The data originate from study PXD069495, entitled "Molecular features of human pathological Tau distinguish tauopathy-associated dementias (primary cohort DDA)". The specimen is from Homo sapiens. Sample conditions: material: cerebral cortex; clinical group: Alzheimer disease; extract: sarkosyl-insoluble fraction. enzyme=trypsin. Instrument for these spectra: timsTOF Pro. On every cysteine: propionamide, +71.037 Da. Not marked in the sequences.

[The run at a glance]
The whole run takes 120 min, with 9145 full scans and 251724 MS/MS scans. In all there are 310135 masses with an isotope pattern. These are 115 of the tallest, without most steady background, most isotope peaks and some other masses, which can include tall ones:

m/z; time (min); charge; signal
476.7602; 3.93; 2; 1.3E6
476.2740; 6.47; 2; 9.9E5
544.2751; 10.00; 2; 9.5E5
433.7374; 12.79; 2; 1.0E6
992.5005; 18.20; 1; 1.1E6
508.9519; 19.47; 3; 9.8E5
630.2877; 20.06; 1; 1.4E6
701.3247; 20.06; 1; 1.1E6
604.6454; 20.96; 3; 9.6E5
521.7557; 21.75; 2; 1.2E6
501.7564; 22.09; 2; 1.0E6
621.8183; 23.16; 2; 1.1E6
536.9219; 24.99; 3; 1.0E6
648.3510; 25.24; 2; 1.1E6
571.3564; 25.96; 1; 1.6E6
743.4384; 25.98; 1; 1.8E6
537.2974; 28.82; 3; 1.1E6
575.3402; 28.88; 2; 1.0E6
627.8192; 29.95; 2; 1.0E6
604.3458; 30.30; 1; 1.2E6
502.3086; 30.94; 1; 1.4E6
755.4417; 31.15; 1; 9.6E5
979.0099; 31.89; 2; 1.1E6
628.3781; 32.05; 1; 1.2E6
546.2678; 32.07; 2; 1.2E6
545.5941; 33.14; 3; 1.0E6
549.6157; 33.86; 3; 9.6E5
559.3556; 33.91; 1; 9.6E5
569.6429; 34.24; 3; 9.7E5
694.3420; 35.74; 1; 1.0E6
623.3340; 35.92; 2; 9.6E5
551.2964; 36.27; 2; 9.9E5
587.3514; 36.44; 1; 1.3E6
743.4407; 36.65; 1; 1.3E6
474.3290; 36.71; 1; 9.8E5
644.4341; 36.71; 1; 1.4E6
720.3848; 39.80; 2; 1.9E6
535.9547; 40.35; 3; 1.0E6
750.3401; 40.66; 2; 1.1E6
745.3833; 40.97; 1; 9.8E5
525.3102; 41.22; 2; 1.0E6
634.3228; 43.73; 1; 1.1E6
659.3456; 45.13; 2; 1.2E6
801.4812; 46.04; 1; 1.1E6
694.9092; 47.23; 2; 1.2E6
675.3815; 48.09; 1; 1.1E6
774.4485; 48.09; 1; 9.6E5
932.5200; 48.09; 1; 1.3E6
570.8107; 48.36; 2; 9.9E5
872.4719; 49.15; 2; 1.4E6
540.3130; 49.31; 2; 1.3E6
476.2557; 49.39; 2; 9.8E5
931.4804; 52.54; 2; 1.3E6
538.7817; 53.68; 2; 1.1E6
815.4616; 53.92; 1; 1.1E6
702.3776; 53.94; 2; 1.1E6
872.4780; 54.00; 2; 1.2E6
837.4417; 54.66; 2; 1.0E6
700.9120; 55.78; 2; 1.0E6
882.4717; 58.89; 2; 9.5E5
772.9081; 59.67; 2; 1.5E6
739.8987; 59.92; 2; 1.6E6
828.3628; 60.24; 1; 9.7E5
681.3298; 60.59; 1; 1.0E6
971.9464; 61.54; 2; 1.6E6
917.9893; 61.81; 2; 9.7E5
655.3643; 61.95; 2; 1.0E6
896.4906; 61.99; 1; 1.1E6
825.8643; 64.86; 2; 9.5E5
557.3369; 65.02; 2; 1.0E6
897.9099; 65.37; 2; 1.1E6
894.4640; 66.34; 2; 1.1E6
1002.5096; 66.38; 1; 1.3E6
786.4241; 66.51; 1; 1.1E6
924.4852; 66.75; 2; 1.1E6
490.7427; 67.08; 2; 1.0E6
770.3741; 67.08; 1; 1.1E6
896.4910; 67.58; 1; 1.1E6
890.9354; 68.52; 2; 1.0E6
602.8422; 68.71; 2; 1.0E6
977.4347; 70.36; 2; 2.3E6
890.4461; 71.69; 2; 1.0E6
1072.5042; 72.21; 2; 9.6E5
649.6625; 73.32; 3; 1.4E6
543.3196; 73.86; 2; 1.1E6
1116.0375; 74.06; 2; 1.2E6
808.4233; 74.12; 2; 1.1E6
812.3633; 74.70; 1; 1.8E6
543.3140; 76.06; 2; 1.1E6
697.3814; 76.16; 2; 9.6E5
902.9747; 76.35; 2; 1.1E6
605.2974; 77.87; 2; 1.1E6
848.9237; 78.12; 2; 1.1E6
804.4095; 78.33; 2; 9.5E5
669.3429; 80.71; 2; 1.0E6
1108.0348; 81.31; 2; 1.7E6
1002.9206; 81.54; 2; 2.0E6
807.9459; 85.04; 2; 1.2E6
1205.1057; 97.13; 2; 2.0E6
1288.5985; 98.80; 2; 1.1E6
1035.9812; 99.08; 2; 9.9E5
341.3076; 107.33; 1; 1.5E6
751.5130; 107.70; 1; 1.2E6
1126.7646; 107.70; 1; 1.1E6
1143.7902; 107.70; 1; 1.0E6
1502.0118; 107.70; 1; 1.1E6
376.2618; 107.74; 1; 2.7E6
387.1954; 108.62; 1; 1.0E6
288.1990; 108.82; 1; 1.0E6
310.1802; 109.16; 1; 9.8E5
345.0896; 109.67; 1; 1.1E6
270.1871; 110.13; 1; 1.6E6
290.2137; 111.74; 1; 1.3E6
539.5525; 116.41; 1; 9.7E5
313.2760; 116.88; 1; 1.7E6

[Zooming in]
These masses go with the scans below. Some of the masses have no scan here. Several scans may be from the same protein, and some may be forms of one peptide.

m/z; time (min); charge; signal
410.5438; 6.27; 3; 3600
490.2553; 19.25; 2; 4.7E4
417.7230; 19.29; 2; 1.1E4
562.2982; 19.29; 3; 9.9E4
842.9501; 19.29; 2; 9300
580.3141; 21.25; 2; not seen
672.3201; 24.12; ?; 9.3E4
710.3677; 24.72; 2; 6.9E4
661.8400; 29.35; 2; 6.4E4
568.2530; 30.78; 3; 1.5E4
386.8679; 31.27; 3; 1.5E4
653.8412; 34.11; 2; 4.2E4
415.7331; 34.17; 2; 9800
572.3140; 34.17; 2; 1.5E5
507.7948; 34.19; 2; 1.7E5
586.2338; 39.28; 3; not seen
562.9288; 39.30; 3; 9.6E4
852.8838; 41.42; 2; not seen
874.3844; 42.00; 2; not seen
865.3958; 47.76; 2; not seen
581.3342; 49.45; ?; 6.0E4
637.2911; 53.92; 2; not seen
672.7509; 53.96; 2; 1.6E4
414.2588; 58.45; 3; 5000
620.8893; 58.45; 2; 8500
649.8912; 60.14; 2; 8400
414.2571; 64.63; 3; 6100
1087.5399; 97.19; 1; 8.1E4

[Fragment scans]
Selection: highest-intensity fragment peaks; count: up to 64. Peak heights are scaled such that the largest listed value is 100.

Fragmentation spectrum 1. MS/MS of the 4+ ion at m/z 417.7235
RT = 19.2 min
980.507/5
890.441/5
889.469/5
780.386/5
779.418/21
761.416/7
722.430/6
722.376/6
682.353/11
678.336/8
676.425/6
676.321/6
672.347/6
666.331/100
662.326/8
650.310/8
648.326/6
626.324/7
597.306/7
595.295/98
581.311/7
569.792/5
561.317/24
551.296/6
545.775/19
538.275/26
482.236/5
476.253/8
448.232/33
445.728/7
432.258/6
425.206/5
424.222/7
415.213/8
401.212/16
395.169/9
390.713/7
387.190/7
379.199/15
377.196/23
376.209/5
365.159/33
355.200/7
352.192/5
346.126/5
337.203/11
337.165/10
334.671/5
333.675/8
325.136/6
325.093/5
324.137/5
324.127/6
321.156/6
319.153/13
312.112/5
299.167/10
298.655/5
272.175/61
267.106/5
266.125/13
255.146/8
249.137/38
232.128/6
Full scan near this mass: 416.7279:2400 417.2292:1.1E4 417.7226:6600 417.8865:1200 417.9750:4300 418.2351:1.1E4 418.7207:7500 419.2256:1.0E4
Top hit: KHQ[-17.0265]ALQAEIAGHEPR (outside chance, 30%); alternatively KHQALQ[-17.0265]AEIAGHEPR (outside chance, 5%)
The fragments leave the site open.
From: Spectrin alpha chain, non-erythrocytic 1 (SPTAN1, Q13813), if the peptide is right
Interpreted peaks for the first candidate: b2-NH3 (249.14) | y2-NH3 (255.15) | int AGH (266.13) | y2 (272.18) | y6(2+) (333.68) | b3 (377.20) | int AGHE (395.17) | y3 (401.21) | int Q[-17.0265]ALQ (424.22) | y8-H2O(2+) (445.73) | b4 (448.23) | y4 (538.28) | y10-NH3(2+) (545.78) | b5 (561.32) | y5 (595.30) | y6-H2O (648.33) | y6 (666.33) | b6-NH3 (672.35) | y7-H2O (761.42) | y7 (779.42) | b8 (889.47) | y8-H2O (890.44)

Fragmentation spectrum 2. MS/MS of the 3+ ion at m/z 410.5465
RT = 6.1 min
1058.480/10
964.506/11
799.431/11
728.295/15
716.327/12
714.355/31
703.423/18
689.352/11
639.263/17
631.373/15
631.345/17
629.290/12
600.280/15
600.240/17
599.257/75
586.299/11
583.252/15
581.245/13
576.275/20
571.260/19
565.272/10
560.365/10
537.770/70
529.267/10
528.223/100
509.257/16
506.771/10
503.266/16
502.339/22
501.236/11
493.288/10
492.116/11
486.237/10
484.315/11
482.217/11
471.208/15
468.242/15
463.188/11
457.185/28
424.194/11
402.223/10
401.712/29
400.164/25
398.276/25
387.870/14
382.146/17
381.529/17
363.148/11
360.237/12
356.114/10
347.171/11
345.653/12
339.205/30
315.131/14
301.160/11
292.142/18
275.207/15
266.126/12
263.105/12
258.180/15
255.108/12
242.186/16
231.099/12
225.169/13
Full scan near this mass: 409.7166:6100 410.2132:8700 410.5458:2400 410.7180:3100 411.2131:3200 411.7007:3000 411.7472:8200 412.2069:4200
Top hit: AGHFDAENIKK (probable, 95%)
From: Spectrin alpha chain, non-erythrocytic 1 (SPTAN1, Q13813)
Interpreted peaks: y2-NH3 (258.18) | b3 (266.13) | y2 (275.21) | int AEN (315.13) | int HFD (400.16) | int GHFD (457.19) | y4 (502.34) | b5 (528.22) | a6 (571.26) | b6-H2O (581.25) | b6 (599.26) | y5 (631.37) | b7 (728.30) | y7-H2O (799.43) | y8 (964.51)

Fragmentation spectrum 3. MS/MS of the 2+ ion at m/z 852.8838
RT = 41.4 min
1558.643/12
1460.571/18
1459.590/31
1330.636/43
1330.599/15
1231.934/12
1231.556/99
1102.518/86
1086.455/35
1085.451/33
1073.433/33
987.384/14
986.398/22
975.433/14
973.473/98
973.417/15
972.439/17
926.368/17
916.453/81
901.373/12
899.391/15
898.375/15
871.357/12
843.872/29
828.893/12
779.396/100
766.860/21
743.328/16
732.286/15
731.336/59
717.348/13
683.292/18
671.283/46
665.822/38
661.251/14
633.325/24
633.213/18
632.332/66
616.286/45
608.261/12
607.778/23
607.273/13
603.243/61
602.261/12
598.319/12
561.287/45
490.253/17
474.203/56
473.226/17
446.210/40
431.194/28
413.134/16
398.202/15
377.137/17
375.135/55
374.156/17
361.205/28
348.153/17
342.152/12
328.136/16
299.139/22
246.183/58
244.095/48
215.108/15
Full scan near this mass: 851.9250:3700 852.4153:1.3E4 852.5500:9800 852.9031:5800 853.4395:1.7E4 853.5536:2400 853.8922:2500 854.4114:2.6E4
Top hit: GN[+0.9840]AMVEEGHFAAEDVK (secure, 98%)
From: Spectrin alpha chain, non-erythrocytic 1 (SPTAN1, Q13813)
Interpreted peaks: b3 (244.10) | y2 (246.18) | y3 (361.21) | b4 (375.14) | int AMVE (431.19) | a5 (446.21) | y4-NH3 (473.23) | b5 (474.20) | y4 (490.25) | y5 (561.29) | b6 (603.24) | y11-H2O(2+) (607.27) | y11-NH3(2+) (607.78) | b12(2+) (608.26) | y11(2+) (616.29) | y6 (632.33) | y12(2+) (665.82) | y13(2+) (731.34) | b7 (732.29) | y14(2+) (766.86) | y7 (779.40) | p-H2O(2+) (843.87) | a9 (898.38) | y8 (916.45) | b9 (926.37) | y9 (973.47) | b10 (1073.43) | y10 (1102.52) | y11 (1231.56) | y12 (1330.64) | b14 (1459.59) | b15 (1558.64)

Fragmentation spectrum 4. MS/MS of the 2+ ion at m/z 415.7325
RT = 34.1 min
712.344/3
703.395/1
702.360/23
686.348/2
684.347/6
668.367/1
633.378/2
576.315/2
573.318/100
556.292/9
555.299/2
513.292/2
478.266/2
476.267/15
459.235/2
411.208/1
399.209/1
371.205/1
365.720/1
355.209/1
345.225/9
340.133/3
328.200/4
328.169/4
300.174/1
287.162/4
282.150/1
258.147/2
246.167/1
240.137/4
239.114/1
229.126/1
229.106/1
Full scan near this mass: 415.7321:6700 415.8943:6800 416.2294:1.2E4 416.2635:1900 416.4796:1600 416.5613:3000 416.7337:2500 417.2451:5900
Top hit: KEPMVAR (secure, 98%)
From: Spectrin alpha chain, non-erythrocytic 1 (SPTAN1, Q13813)
Interpreted peaks: y2-NH3 (229.13) | b2-H2O (240.14) | b2 (258.15) | y5(2+) (287.16) | int PMV (328.17) | y3-NH3 (328.20) | y3 (345.23) | int PMVA (399.21) | y4-NH3 (459.24) | y4 (476.27) | y5-NH3 (556.29) | y5 (573.32) | y6-H2O (684.35) | y6 (702.36)

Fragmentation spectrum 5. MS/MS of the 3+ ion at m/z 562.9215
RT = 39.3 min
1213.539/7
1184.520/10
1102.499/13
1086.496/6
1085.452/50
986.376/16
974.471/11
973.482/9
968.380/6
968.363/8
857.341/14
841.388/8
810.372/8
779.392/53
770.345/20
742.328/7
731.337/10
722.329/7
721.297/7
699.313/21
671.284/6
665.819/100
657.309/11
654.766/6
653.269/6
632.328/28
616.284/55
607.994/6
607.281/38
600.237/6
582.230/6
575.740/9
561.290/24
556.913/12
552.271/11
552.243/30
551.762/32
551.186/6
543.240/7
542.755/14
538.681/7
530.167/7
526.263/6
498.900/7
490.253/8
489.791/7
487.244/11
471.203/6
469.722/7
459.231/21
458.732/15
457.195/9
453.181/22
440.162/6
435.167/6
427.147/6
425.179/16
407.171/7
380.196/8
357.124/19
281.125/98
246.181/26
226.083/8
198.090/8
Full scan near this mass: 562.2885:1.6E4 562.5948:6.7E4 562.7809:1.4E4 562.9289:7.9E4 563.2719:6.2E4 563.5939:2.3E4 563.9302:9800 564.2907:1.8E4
Relative to scan 3, this peptide measures about 18.01 Da lighter. Recurring here: that scan's y4, y5, y6, y7, y9, y11(2+), y12(2+) and y13(2+). Moved by the same mass: scan 3's b3 to 226.08, b4 to 357.12.
Top hit: GN[-17.0265]AMVEEGHFAAEDVK (favoured, 70%)
From: Spectrin alpha chain, non-erythrocytic 1 (SPTAN1, Q13813), if the peptide is right
Interpreted peaks: a3 (198.09) | b3 (226.08) | y2 (246.18) | b4 (357.12) | y8(2+) (458.73) | int EGHF (471.20) | y9(2+) (487.24) | y4 (490.25) | y10-H2O(2+) (542.76) | y10(2+) (551.76) | p-H2O(3+) (556.91) | y5 (561.29) | y11-H2O(2+) (607.28) | y11(2+) (616.28) | y6 (632.33) | b13-H2O(2+) (654.77) | y12-NH3(2+) (657.31) | y12(2+) (665.82) | b14(2+) (721.30) | y13-H2O(2+) (722.33) | y13(2+) (731.34) | y7 (779.39) | y9 (973.48) | y11-H2O (1213.54)

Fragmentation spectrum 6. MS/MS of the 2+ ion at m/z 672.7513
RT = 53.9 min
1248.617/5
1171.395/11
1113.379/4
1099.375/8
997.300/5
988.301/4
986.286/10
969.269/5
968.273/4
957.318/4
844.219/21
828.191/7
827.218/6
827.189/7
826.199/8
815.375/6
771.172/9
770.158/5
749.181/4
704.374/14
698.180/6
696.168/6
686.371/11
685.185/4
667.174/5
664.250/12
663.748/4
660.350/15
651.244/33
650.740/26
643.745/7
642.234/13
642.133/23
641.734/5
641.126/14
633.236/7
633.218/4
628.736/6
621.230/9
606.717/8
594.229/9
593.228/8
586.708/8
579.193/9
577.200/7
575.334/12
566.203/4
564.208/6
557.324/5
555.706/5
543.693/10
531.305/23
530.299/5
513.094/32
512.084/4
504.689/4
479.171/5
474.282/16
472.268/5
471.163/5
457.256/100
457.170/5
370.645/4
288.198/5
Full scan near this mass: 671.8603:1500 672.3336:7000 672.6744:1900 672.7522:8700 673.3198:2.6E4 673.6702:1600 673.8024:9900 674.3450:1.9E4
Top hit: DVEDEETWIR with an iron(III) ion in place of three protons (+52.911 Da); the site is not settled (probable, 90%)
From: Spectrin alpha chain, non-erythrocytic 1 (SPTAN1, Q13813)
Interpreted peaks: y2 (288.20) | y3-NH3 (457.26) | y3 (474.28) | b4 (512.08) | y4-H2O (557.32) | y4 (575.33) | b5 (641.13) | p-H2O(2+) (663.75) | y5-H2O (686.37) | y5 (704.37) | b6 (770.16)

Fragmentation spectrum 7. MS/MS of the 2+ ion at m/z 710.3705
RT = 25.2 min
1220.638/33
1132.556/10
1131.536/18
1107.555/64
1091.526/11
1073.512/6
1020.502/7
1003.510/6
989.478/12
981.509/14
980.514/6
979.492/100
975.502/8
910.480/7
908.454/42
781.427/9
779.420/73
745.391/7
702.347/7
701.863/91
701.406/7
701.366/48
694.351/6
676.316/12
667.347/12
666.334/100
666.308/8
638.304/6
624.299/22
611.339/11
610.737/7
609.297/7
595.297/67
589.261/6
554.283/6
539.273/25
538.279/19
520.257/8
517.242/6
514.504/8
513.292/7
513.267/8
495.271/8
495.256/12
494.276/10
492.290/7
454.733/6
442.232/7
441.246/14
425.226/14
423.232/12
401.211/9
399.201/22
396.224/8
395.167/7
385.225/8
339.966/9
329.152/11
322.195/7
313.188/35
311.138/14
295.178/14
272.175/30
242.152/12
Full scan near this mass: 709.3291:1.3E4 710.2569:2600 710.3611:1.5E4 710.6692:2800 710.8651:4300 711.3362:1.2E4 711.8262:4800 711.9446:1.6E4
Top hit: QALQAEIAGHEPR (secure, 99%)
From: Spectrin alpha chain, non-erythrocytic 1 (SPTAN1, Q13813)
Interpreted peaks: int LQ (242.15) | y2 (272.18) | b3-H2O (295.18) | b3 (313.19) | int AGHE (395.17) | y3 (401.21) | b4-H2O (423.23) | b4 (441.25) | int LQAE (442.23) | y8(2+) (454.73) | b5-H2O (494.28) | b5-NH3 (495.26) | y4-H2O (520.26) | y4 (538.28) | y10(2+) (554.28) | y5 (595.30) | b6-NH3 (624.30) | y6 (666.33) | p-H2O(2+) (701.37) | p-NH3(2+) (701.86) | y7 (779.42) | y8 (908.45) | y9 (979.49) | y10 (1107.56) | b11-NH3 (1131.54) | y11 (1220.64)

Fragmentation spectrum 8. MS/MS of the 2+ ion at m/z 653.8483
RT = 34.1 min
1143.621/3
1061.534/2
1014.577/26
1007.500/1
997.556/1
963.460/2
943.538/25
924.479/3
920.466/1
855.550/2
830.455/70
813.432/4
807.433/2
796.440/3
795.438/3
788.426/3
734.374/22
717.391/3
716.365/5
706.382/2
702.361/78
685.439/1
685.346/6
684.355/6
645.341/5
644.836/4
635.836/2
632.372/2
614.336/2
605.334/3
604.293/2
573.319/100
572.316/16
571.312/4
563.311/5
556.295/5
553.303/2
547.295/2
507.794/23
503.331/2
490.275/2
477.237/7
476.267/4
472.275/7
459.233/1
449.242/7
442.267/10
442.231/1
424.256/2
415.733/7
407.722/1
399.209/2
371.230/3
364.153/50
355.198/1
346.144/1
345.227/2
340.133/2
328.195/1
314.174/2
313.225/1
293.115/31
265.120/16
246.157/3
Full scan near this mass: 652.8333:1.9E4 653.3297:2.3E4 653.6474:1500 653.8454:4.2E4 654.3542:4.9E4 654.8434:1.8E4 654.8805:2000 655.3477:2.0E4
Relative to scan 4, the neutral mass is about 476.23 Da heavier. The peaks in common include scan 4's y3, y4, y5 and y6. Moved by the same mass: scan 4's b2 to 734.37 (b6 here).
Top hit: YEALKEPMVAR (secure, 99%)
From: Spectrin alpha chain, non-erythrocytic 1 (SPTAN1, Q13813)
Interpreted peaks: y2 (246.16) | a2 (265.12) | b2 (293.12) | int ALK (313.23) | int EAL (314.17) | y3-NH3 (328.20) | y3 (345.23) | b3-H2O (346.14) | int KEP (355.20) | b3 (364.15) | int LKE (371.23) | int PMVA (399.21) | y7(2+) (415.73) | int EALK (442.27) | a4 (449.24) | y8(2+) (472.28) | y4 (476.27) | b4 (477.24) | y9(2+) (507.79) | y5-NH3 (556.30) | y10-H2O(2+) (563.31) | y10(2+) (572.32) | y5 (573.32) | b5 (605.33) | p-H2O(2+) (644.84) | p-NH3(2+) (645.34) | y6-H2O (684.36) | y6 (702.36) | a6 (706.38) | b6-H2O (716.37) | b6 (734.37) | y7-NH3 (813.43) | y7 (830.46) | y8 (943.54) | y9-NH3 (997.56) | y9 (1014.58) | b9 (1061.53) | y10 (1143.62)

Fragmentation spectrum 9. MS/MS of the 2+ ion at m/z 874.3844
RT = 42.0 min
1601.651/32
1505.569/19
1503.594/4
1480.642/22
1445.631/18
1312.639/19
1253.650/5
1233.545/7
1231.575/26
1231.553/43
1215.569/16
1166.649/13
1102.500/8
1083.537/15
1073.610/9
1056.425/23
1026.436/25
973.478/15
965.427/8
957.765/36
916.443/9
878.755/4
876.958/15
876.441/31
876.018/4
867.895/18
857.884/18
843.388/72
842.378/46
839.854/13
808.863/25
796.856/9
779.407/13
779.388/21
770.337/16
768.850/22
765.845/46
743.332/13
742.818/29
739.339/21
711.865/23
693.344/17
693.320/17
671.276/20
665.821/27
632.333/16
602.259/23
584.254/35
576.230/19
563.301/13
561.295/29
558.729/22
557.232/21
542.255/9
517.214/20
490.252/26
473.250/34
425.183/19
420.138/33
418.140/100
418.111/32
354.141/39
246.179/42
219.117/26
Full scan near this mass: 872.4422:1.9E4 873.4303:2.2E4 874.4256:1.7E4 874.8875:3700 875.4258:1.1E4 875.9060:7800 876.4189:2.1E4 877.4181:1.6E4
Relative to scan 3, this peptide measures about 43.00 Da heavier. Shared peaks include that scan's y5, y6, y7, y8, y9, y10, y11 and y12(2+). Moved by the same mass: scan 3's b4 to 418.14, b5 to 517.21, b15 to 1601.65.
Top hit: [+27.9949]-GNAM[+15.9949]VEEGHFAAEDVK (probable, 85%)
From: Spectrin alpha chain, non-erythrocytic 1 (SPTAN1, Q13813)
Interpreted peaks: y2 (246.18) | b4-CH4SO (354.14) | b4 (418.14) | y4 (490.25) | b5 (517.21) | b10(2+) (558.73) | y5 (561.30) | y6 (632.33) | y12(2+) (665.82) | y13(2+) (739.34) | y14-H2O(2+) (765.85) | y7 (779.39) | y8 (916.44) | y9 (973.48) | y10 (1102.50) | y11 (1231.55) | y12-H2O (1312.64) | b15 (1601.65)

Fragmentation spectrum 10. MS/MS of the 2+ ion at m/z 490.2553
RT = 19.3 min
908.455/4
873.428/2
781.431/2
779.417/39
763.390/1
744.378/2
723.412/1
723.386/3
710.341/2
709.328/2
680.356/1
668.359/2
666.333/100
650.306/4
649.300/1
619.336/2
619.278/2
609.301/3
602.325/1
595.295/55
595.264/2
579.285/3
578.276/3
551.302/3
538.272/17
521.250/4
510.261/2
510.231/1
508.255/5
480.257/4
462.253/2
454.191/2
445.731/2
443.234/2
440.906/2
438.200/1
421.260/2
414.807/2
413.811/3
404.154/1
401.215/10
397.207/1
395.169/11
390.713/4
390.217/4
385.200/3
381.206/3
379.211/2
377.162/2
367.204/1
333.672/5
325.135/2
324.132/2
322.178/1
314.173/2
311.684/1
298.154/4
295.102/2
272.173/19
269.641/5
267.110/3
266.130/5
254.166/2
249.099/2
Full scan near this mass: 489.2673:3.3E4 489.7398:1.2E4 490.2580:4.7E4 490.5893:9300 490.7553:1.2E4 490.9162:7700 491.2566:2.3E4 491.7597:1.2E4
Relative to scan 7, this peptide measures about 440.23 Da lighter. Shared peaks include scan 7's y2, y3, y4, y5, y6, y7 and y8.
Top hit: AEIAGHEPR (secure, 99%)
From: Spectrin alpha chain, non-erythrocytic 1 (SPTAN1, Q13813)
Interpreted peaks: int HE-H2O (249.10) | int HE (267.11) | y4(2+) (269.64) | y2 (272.17) | y5(2+) (298.15) | b3 (314.17) | int GHE (324.13) | y6(2+) (333.67) | b4-H2O (367.20) | int IAGH (379.21) | y7-H2O(2+) (381.21) | y7(2+) (390.22) | int AGHE (395.17) | y3 (401.22) | y8-H2O(2+) (445.73) | y4-NH3 (521.25) | y4 (538.27) | y5-NH3 (578.28) | b6 (579.29) | y5 (595.30) | y6-NH3 (649.30) | y6 (666.33) | y7 (779.42) | y8 (908.46)

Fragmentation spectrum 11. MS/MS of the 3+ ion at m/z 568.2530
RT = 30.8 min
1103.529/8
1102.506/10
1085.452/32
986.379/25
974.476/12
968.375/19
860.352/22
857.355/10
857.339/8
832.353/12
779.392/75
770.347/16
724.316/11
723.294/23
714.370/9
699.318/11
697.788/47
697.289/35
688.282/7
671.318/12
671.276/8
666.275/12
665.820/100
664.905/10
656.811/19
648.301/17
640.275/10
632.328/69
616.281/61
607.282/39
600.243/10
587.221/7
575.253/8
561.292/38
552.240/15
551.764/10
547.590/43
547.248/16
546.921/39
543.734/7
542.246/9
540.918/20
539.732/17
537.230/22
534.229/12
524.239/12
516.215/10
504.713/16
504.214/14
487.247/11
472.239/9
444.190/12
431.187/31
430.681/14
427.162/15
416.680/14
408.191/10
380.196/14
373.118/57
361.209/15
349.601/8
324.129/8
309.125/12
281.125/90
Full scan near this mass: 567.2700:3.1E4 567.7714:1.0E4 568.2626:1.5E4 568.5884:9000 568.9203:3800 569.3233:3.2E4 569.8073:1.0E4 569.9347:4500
Against scan 9, this peptide measures about 45.02 Da lighter. Recurring here: scan 9's y5, y6, y7, y10 and y12(2+). Moved by the same mass: that scan's b4 to 373.12.
Top hit: GN[-17.0265]AM[+15.9949]VEEGHFAAEDVK (favoured, 70%)
From: Spectrin alpha chain, non-erythrocytic 1 (SPTAN1, Q13813), if the peptide is right
Interpreted peaks: int EGH (324.13) | y3 (361.21) | b4 (373.12) | b5-CH4SO (408.19) | y4-H2O (472.24) | y9(2+) (487.25) | b6-CH4SO (537.23) | p-CH4SO(3+) (546.92) | y10(2+) (551.76) | y5 (561.29) | y11-H2O(2+) (607.28) | y11(2+) (616.28) | y6 (632.33) | y12-H2O(2+) (656.81) | y12(2+) (665.82) | b7-CH4SO (666.28) | b8-CH4SO (723.29) | y7 (779.39) | b9-CH4SO (860.35) | y10 (1102.51)

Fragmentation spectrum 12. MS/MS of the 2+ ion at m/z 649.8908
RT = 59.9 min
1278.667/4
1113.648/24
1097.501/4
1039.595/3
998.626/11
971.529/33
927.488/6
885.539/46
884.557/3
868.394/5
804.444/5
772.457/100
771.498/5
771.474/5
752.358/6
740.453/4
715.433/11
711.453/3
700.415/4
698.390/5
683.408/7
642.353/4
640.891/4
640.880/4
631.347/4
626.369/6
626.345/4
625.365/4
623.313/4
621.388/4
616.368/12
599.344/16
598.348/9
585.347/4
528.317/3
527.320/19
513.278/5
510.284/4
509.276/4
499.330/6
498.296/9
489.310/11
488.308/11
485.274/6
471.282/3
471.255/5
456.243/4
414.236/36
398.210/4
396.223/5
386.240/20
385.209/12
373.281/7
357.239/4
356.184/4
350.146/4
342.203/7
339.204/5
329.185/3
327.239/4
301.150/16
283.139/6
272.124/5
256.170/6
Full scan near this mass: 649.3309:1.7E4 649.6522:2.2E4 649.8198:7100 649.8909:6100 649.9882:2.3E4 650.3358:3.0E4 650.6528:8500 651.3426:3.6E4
Top hit: GKDLIGVQN[+0.9840]LLK (secure, 98%)
From: Spectrin alpha chain, non-erythrocytic 1 (SPTAN1, Q13813)
Interpreted peaks: b3-H2O (283.14) | b3 (301.15) | b7(2+) (342.20) | y3 (373.28) | a4 (386.24) | b4-H2O (396.22) | b4 (414.24) | int VQN[+0.9840]L (456.24) | y4-NH3 (471.28) | y4 (488.31) | b5 (527.32) | y5-NH3 (599.34) | y5 (616.37) | p-H2O(2+) (640.88) | b7 (683.41) | y6 (715.43) | y7 (772.46) | y8 (885.54) | y9 (998.63) | y10 (1113.65)

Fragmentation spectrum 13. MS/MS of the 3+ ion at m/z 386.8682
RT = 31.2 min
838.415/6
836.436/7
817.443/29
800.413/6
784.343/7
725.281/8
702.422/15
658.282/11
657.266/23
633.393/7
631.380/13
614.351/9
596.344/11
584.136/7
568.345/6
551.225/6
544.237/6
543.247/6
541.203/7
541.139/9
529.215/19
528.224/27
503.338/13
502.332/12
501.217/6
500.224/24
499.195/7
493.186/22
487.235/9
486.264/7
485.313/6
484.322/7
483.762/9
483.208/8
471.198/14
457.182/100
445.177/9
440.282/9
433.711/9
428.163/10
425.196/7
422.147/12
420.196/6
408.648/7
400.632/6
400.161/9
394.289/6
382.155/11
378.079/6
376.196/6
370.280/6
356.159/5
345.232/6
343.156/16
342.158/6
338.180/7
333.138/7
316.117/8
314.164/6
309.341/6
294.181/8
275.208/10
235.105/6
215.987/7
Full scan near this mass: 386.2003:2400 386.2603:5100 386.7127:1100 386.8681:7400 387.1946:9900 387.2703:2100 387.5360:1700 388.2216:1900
Relative to scan 2, this peptide measures about 71.03 Da lighter. Shared peaks include scan 2's y2, y4 and y5. Shifted by that mass: that scan's b5 to 457.18 (b4 here), b6 to 528.22 (b5 here), b7 to 657.27 (b6 here).
Top hit: GHFDAENIKK (secure, 98%)
From: Spectrin alpha chain, non-erythrocytic 1 (SPTAN1, Q13813)
Interpreted peaks: y2 (275.21) | a3 (314.16) | int DAE (316.12) | b3 (342.16) | y3-H2O (370.28) | int HFD (400.16) | b4 (457.18) | int HFDA (471.20) | y4-NH3 (485.31) | a5 (500.22) | y4 (502.33) | b5 (528.22) | y5-NH3 (614.35) | y5 (631.38) | b6 (657.27) | y6 (702.42) | y7-NH3 (800.41) | y7 (817.44)

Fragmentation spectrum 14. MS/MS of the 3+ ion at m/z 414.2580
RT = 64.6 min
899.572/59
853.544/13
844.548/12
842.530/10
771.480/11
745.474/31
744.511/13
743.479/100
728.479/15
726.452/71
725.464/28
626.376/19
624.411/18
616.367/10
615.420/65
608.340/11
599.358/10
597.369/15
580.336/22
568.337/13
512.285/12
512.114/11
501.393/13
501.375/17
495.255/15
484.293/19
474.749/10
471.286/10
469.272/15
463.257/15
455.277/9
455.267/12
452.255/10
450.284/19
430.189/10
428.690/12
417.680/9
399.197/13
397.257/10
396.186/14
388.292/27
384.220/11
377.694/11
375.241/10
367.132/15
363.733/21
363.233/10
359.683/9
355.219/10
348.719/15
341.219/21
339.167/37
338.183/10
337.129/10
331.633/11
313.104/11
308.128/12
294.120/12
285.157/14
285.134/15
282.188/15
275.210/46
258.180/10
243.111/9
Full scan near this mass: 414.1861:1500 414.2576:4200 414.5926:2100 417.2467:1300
Top hit: DLIGVQNLLKK (secure, 98%)
From: Spectrin alpha chain, non-erythrocytic 1 (SPTAN1, Q13813)
Interpreted peaks: y2-NH3 (258.18) | y2 (275.21) | int GVQ (285.16) | int NLL (341.22) | y6-NH3(2+) (363.73) | y3 (388.29) | int GVQN (399.20) | y8(2+) (450.28) | y4 (501.38) | b6-H2O (608.34) | y5 (615.42) | y6-NH3 (726.45) | y6 (743.48) | y7 (842.53) | y8 (899.57)

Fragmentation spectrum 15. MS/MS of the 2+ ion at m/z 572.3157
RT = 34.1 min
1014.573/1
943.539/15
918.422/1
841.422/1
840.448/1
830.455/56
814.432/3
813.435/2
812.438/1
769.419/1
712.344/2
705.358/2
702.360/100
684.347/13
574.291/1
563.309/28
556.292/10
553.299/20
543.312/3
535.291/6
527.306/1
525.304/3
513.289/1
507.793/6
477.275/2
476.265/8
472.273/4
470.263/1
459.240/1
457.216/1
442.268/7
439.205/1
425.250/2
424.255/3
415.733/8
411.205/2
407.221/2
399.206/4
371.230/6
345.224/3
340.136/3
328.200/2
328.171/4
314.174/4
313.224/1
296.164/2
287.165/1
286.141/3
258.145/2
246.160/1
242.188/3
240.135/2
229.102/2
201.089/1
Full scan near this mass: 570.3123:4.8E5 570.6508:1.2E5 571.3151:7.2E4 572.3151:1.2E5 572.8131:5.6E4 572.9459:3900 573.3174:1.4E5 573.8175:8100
Against scan 8, this peptide measures about 163.07 Da lighter. Shared peaks include scan 8's y4, y6, y7, y7(2+), y8, y8(2+), y9 and y9(2+). Moved by the same mass: scan 8's b3 to 201.09 (b2 here), b4 to 314.17 (b3 here), b5 to 442.27 (b4 here).
Top hit: EALKEPMVAR (secure, 99%)
From: Spectrin alpha chain, non-erythrocytic 1 (SPTAN1, Q13813)
Interpreted peaks: b2 (201.09) | int PM (229.10) | int KE-H2O (240.14) | int LK (242.19) | y2 (246.16) | int KE (258.15) | y5(2+) (287.17) | b3-H2O (296.16) | int ALK (313.22) | b3 (314.17) | int PMV (328.17) | y3-NH3 (328.20) | y3 (345.22) | int LKE (371.23) | int PMVA (399.21) | y7-NH3(2+) (407.22) | y7(2+) (415.73) | b4-H2O (424.26) | b4 (442.27) | int EPMV (457.22) | y4-NH3 (459.24) | y8(2+) (472.27) | y4 (476.27) | y9(2+) (507.79) | b5-H2O (553.30) | y5-NH3 (556.29) | p-H2O(2+) (563.31) | y6-H2O (684.35) | y6 (702.36) | y7-H2O (812.44) | y7-NH3 (813.44) | y7 (830.46) | y8 (943.54) | y9 (1014.57)

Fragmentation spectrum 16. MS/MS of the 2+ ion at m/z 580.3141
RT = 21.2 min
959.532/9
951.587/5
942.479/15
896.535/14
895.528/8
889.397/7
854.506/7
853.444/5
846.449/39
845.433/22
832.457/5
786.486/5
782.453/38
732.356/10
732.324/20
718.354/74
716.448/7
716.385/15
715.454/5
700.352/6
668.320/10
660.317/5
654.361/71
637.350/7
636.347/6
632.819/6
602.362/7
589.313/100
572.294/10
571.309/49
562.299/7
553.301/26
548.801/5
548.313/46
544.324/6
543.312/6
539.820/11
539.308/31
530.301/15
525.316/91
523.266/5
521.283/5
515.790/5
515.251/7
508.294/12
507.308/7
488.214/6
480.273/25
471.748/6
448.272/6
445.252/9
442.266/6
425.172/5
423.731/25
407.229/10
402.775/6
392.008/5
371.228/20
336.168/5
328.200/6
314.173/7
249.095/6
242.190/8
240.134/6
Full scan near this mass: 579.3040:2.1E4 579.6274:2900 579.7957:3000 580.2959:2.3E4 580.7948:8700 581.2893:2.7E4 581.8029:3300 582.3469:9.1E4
Relative to scan 15, this peptide measures about 16.00 Da heavier. Shared peaks include that scan's b3 and b4. Moved by the same mass, divided by the ion's charge: that scan's y6 to 718.35, y7 to 846.45, y7(2+) to 423.73, y8 to 959.53, y8(2+) to 480.27.
Top hit: EALKEPM[+15.9949]VAR (favoured, 75%); alternatively EALKEP[+15.9949]MVAR (outside chance, 25%)
The fragments leave the site open.
From: Spectrin alpha chain, non-erythrocytic 1 (SPTAN1, Q13813)
Interpreted peaks for the first candidate: b3 (314.17) | y3-NH3 (328.20) | int LKE (371.23) | y7(2+) (423.73) | b4 (442.27) | y8-CH4SO(2+) (448.27) | y8(2+) (480.27) | y9(2+) (515.79) | y5-CH4SO (525.32) | a5 (543.31) | p-CH4SO(2+) (548.31) | b5-H2O (553.30) | b5 (571.31) | y5 (589.31) | y6-CH4SO (654.36) | y6-H2O (700.35) | y6 (718.35) | y7-CH4SO (782.45) | y7 (846.45) | y8 (959.53)

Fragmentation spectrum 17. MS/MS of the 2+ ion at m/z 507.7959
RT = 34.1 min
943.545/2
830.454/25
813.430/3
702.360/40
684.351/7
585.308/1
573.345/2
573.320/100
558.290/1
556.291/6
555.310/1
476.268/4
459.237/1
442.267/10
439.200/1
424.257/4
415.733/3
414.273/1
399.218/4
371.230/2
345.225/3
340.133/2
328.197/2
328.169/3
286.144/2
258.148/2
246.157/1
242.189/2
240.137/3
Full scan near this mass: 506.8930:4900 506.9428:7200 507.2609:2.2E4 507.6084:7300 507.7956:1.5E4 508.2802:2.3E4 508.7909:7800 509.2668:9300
Against scan 15, the neutral mass is about 129.04 Da lighter. The two peak together, so the shorter may have broken off the longer in the ion source. Recurring here: scan 15's y2, y3, y4, y6, y7, y7(2+) and y8.
Top hit: ALKEPMVAR (secure, 99%)
From: Spectrin alpha chain, non-erythrocytic 1 (SPTAN1, Q13813)
Interpreted peaks: int KE-H2O (240.14) | int LK (242.19) | y2 (246.16) | int KE (258.15) | int PMV (328.17) | y3-NH3 (328.20) | y3 (345.23) | int LKE (371.23) | a4 (414.27) | y7(2+) (415.73) | b4-H2O (424.26) | b4 (442.27) | y4-NH3 (459.24) | y4 (476.27) | y5-NH3 (556.29) | y5 (573.32) | y6-H2O (684.35) | y6 (702.36) | y7-NH3 (813.43) | y7 (830.45) | y8 (943.55)

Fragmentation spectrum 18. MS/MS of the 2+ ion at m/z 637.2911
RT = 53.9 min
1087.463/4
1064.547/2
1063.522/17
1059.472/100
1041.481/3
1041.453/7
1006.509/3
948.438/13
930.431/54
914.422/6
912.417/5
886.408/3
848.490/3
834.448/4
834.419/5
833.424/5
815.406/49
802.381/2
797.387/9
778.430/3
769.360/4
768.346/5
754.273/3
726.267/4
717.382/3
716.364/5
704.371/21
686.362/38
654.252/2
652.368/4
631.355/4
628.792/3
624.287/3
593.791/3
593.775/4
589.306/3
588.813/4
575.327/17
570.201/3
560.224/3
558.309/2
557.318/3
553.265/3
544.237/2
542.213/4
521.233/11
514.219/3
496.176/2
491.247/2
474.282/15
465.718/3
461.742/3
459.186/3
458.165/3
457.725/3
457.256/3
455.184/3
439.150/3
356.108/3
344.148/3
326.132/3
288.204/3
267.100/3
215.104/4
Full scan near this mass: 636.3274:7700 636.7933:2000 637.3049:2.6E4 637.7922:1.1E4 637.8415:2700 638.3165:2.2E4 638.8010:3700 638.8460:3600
Relative to scan 6, this peptide measures about 70.92 Da lighter. The peaks in common include that scan's y2, y3, y4 and y5. Shifted by that mass: scan 6's b5 to 570.20.
Top hit: DVEDE[-18.0106]ETWIR (favoured, 65%); alternatively DVEDEE[-18.0106]TWIR (outside chance, 25%)
The fragments leave the site open.
From: Spectrin alpha chain, non-erythrocytic 1 (SPTAN1, Q13813)
Interpreted peaks for the first candidate: b2 (215.10) | y2 (288.20) | b3-H2O (326.13) | b3 (344.15) | int EDE[-18.0106] (356.11) | y3-NH3 (457.26) | y7(2+) (465.72) | y3 (474.28) | y8-H2O(2+) (521.23) | y4-H2O (557.32) | y4-NH3 (558.31) | b5 (570.20) | y4 (575.33) | y5-H2O (686.36) | y5 (704.37) | y6-H2O (797.39) | y6 (815.41) | y7-H2O (912.42) | y7 (930.43) | y8-H2O (1041.45) | y8 (1059.47)

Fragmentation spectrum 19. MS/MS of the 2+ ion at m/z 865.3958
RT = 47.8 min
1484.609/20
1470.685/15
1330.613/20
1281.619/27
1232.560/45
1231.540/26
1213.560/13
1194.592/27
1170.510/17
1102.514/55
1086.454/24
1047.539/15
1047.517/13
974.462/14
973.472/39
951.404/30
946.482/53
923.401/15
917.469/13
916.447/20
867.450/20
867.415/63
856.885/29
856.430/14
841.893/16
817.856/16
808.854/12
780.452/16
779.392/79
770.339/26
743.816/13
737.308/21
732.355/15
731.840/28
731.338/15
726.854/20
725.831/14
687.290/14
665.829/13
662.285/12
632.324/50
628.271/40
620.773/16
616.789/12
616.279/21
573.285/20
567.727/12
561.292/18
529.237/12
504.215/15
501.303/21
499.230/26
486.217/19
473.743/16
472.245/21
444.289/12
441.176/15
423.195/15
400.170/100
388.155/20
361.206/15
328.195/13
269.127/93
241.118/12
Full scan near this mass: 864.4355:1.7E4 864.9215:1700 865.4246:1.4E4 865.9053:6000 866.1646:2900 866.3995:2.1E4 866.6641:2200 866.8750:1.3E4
Relative to scan 3, the neutral mass is about 25.02 Da heavier. Shared peaks include that scan's y8, y9, y10, y11, y11(2+), y12, y12(2+) and y13(2+). Shifted by that mass, divided by the ion's charge: scan 3's b4 to 400.17, b5 to 499.23, b6 to 628.27, b9 to 951.40, b12(2+) to 620.77.
Top hit: [+26.0157]-GNAMVEEGHFAAEDVK (probable, 85%)
From: Spectrin alpha chain, non-erythrocytic 1 (SPTAN1, Q13813)
Interpreted peaks: b3 (269.13) | y3 (361.21) | b4 (400.17) | y4-H2O (472.25) | b5 (499.23) | y5 (561.29) | y11(2+) (616.28) | b12(2+) (620.77) | b6 (628.27) | y6 (632.32) | y12(2+) (665.83) | y13(2+) (731.34) | y7 (779.39) | p-NH3(2+) (856.89) | y8 (916.45) | a9 (923.40) | b9 (951.40) | y9 (973.47) | y10 (1102.51) | y11-H2O (1213.56) | y11 (1231.54) | y12 (1330.61) | b14 (1484.61)

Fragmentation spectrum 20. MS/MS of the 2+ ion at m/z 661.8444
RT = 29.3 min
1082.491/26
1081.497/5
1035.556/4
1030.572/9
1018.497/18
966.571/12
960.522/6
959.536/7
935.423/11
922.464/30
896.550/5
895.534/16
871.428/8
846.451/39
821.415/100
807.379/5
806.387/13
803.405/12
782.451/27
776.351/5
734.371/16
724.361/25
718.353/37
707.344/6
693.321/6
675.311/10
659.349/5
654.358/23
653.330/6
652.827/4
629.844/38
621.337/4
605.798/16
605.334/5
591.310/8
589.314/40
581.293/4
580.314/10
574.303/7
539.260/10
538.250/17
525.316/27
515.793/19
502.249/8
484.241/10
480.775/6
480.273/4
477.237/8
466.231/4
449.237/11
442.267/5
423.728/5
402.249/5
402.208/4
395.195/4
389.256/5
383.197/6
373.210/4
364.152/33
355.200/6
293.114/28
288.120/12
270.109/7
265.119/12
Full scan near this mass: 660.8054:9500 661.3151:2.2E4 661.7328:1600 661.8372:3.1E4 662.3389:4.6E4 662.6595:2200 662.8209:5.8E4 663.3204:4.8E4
Against scan 8, the neutral mass is about 15.99 Da heavier. Shared peaks include that scan's b2, b3, b4, b5 and b6. Moved by the same mass, divided by the ion's charge: scan 8's y5 to 589.31, y6 to 718.35, y7 to 846.45, y7(2+) to 423.73, y8 to 959.54.
Top hit: YEALKEPM[+15.9949]VAR (uncertain, 60%); alternatively YEALKEP[+15.9949]MVAR (outside chance, 15%)
The fragments leave the site open.
From: Spectrin alpha chain, non-erythrocytic 1 (SPTAN1, Q13813), if the peptide is right
Interpreted peaks for the first candidate: a2 (265.12) | b2 (293.11) | int KEP (355.20) | b3 (364.15) | y7(2+) (423.73) | int EALK (442.27) | a4 (449.24) | b4 (477.24) | y8(2+) (480.27) | y9(2+) (515.79) | y5-CH4SO (525.32) | b9(2+) (539.26) | y10(2+) (580.31) | y5 (589.31) | b5 (605.33) | p-CH4SO(2+) (629.84) | p-H2O(2+) (652.83) | p-NH3(2+) (653.33) | y6-CH4SO (654.36) | y6 (718.35) | b6 (734.37) | y7-CH4SO (782.45) | y7 (846.45) | y8-CH4SO (895.53) | y8 (959.54) | y9-CH4SO (966.57) | y9 (1030.57)

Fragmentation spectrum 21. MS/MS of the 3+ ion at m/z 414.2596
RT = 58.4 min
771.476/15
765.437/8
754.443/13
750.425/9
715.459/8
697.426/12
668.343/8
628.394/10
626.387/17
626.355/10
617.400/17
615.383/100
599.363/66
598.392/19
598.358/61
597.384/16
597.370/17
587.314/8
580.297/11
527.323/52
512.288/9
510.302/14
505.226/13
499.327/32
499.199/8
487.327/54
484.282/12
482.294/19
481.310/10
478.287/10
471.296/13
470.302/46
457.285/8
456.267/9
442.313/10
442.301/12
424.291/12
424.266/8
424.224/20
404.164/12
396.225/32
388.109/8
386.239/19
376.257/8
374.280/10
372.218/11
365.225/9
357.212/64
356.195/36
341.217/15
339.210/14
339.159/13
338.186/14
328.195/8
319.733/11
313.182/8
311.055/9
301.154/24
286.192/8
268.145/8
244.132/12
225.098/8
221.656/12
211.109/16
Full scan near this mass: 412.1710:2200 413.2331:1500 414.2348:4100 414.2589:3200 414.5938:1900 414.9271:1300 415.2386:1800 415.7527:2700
Top hit: KDLIGVQNLLK (secure, 99%)
From: Spectrin alpha chain, non-erythrocytic 1 (SPTAN1, Q13813)
Interpreted peaks: b2 (244.13) | int NLL (341.22) | int QNL (356.20) | b3 (357.21) | y7(2+) (386.24) | b4 (470.30) | b9-H2O(2+) (482.29) | y4 (487.33) | y9(2+) (499.33) | b5-NH3 (510.30) | b5 (527.32) | y5-NH3 (598.36) | a6 (598.39) | y5 (615.38) | b6 (626.39) | y6-NH3 (697.43) | b7 (754.44) | y7 (771.48)

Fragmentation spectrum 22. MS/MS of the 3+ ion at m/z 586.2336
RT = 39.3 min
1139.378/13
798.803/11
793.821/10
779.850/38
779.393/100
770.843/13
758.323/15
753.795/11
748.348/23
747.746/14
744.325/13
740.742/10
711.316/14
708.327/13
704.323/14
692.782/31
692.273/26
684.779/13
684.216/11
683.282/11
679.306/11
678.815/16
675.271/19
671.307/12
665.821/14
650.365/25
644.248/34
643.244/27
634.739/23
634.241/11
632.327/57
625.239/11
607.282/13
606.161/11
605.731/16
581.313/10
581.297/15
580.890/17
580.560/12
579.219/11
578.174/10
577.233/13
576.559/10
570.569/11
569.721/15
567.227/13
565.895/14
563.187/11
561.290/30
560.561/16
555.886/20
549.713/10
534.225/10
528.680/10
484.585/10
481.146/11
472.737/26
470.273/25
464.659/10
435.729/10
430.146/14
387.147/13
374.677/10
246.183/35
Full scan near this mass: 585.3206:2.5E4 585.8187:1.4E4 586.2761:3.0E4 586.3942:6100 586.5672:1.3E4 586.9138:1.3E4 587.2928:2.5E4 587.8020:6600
Top hit: GNAMVEEGHFAAEDVK, carrying an iron(III) ion in place of three protons (+52.911 Da) at an undetermined site (uncertain, 40%)
From: Spectrin alpha chain, non-erythrocytic 1 (SPTAN1, Q13813), if the peptide is right
Interpreted peaks: y2 (246.18) | y5 (561.29) | b10(2+) (563.19) | y15(3+) (567.23) | p-NH3(3+) (580.56) | p-NH3(3+) iso1 (580.89) | y6 (632.33) | y12(2+) (692.27) | b14-NH3(2+) (747.75) | y7 (779.39)

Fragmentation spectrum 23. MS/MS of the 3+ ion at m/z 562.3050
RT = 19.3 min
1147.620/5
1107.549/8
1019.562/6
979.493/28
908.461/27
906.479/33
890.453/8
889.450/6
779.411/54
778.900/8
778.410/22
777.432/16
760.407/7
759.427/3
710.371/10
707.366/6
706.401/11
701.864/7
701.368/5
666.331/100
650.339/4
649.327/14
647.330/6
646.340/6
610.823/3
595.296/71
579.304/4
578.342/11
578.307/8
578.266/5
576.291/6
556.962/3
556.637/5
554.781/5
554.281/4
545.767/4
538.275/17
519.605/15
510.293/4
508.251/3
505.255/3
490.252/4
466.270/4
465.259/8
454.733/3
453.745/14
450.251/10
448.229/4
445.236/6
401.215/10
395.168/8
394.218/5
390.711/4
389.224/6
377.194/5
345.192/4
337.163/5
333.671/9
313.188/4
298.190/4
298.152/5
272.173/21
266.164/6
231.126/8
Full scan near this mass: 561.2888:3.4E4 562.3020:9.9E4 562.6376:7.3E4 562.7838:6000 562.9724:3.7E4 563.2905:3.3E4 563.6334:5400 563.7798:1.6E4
Relative to scan 7, this peptide measures about 265.17 Da heavier. Recurring here: that scan's y5, y6, y7, y8, y8(2+), y9, y10 and y10(2+). Moved by the same mass: scan 7's b3 to 578.34 (b5 here), b4 to 706.40 (b6 here).
Top hit: KHQALQAEIAGHEPR (secure, 99%)
From: Spectrin alpha chain, non-erythrocytic 1 (SPTAN1, Q13813)
Interpreted peaks: b2 (266.16) | y2 (272.17) | y5(2+) (298.15) | int QAL (313.19) | y6(2+) (333.67) | int HQA (337.16) | b6-NH3(2+) (345.19) | b3-NH3 (377.19) | b7(2+) (389.22) | b3 (394.22) | int AGHE (395.17) | y3 (401.22) | b8-NH3(2+) (445.24) | b4-NH3 (448.23) | b8(2+) (453.75) | y8(2+) (454.73) | b4 (465.26) | y9(2+) (490.25) | b9(2+) (510.29) | y14(3+) (519.61) | y4 (538.28) | y10-NH3(2+) (545.77) | y10(2+) (554.28) | y10(2+) iso1 (554.78) | y5-NH3 (578.27) | b5 (578.34) | y5 (595.30) | y11(2+) (610.82) | y12(2+) (646.34) | y6 (666.33) | y13-H2O(2+) (701.37) | y13-NH3(2+) (701.86) | b6 (706.40) | b13(2+) (707.37) | y13(2+) (710.37) | b7-H2O (759.43) | b7-NH3 (760.41) | b7 (777.43) | y14(2+) (778.90) | y7 (779.41) | b8-NH3 (889.45) | y8-H2O (890.45) | b8 (906.48) | y8 (908.46) | y9 (979.49) | b9 (1019.56) | y10 (1107.55) | b11 (1147.62)

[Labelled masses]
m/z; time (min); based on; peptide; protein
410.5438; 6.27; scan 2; AGHFDAENIKK; SPTAN1
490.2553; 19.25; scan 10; AEIAGHEPR; SPTAN1
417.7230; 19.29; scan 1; KHQ[-17.0265]ALQAEIAGHEPR (only a guess); SPTAN1, if the peptide is right
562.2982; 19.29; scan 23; KHQALQAEIAGHEPR; SPTAN1
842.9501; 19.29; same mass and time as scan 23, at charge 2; KHQALQAEIAGHEPR; SPTAN1
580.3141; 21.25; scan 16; EALKEPM[+15.9949]VAR (site uncertain); SPTAN1
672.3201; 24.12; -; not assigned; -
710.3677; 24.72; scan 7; QALQAEIAGHEPR; SPTAN1
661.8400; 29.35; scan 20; YEALKEPM[+15.9949]VAR (uncertain); SPTAN1, if the peptide is right
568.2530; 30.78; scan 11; GN[-17.0265]AM[+15.9949]VEEGHFAAEDVK (uncertain); SPTAN1, if the peptide is right
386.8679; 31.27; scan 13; GHFDAENIKK; SPTAN1
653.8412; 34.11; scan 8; YEALKEPMVAR; SPTAN1
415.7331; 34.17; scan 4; KEPMVAR; SPTAN1
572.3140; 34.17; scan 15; EALKEPMVAR; SPTAN1
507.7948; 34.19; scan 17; ALKEPMVAR; SPTAN1
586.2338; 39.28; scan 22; GNAMVEEGHFAAEDVK with an iron(III) ion in place of three protons (+52.911 Da) (unlocalised) (only a guess); SPTAN1, if the peptide is right
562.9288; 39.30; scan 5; GN[-17.0265]AMVEEGHFAAEDVK (uncertain); SPTAN1, if the peptide is right
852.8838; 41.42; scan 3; GN[+0.9840]AMVEEGHFAAEDVK; SPTAN1
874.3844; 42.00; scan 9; [+27.9949]-GNAM[+15.9949]VEEGHFAAEDVK; SPTAN1
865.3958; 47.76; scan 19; [+26.0157]-GNAMVEEGHFAAEDVK; SPTAN1
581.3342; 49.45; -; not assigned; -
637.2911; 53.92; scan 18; DVEDE[-18.0106]ETWIR (site uncertain); SPTAN1
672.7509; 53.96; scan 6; DVEDEETWIR, carrying an iron(III) ion in place of three protons (+52.911 Da) at an undetermined site; SPTAN1
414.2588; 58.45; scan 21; KDLIGVQNLLK; SPTAN1
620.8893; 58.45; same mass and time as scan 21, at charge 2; KDLIGVQNLLK; SPTAN1
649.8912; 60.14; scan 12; GKDLIGVQN[+0.9840]LLK; SPTAN1
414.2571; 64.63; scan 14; DLIGVQNLLKK; SPTAN1
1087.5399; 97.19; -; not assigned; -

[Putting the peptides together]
- Scans 2, 3, 4, 6, 7, 8, 9, 10, 12, 13, 14, 15, 16, 17, 18, 19, 21 and 23: 14 peptides of Spectrin alpha chain, non-erythrocytic 1 (SPTAN1, Q13813). These scans cover residues 747-757, 766-776, 792-801, 813-839 and 847-862 of its 2472 residues. Scans 1, 5, 11, 20 and 22 may belong here too.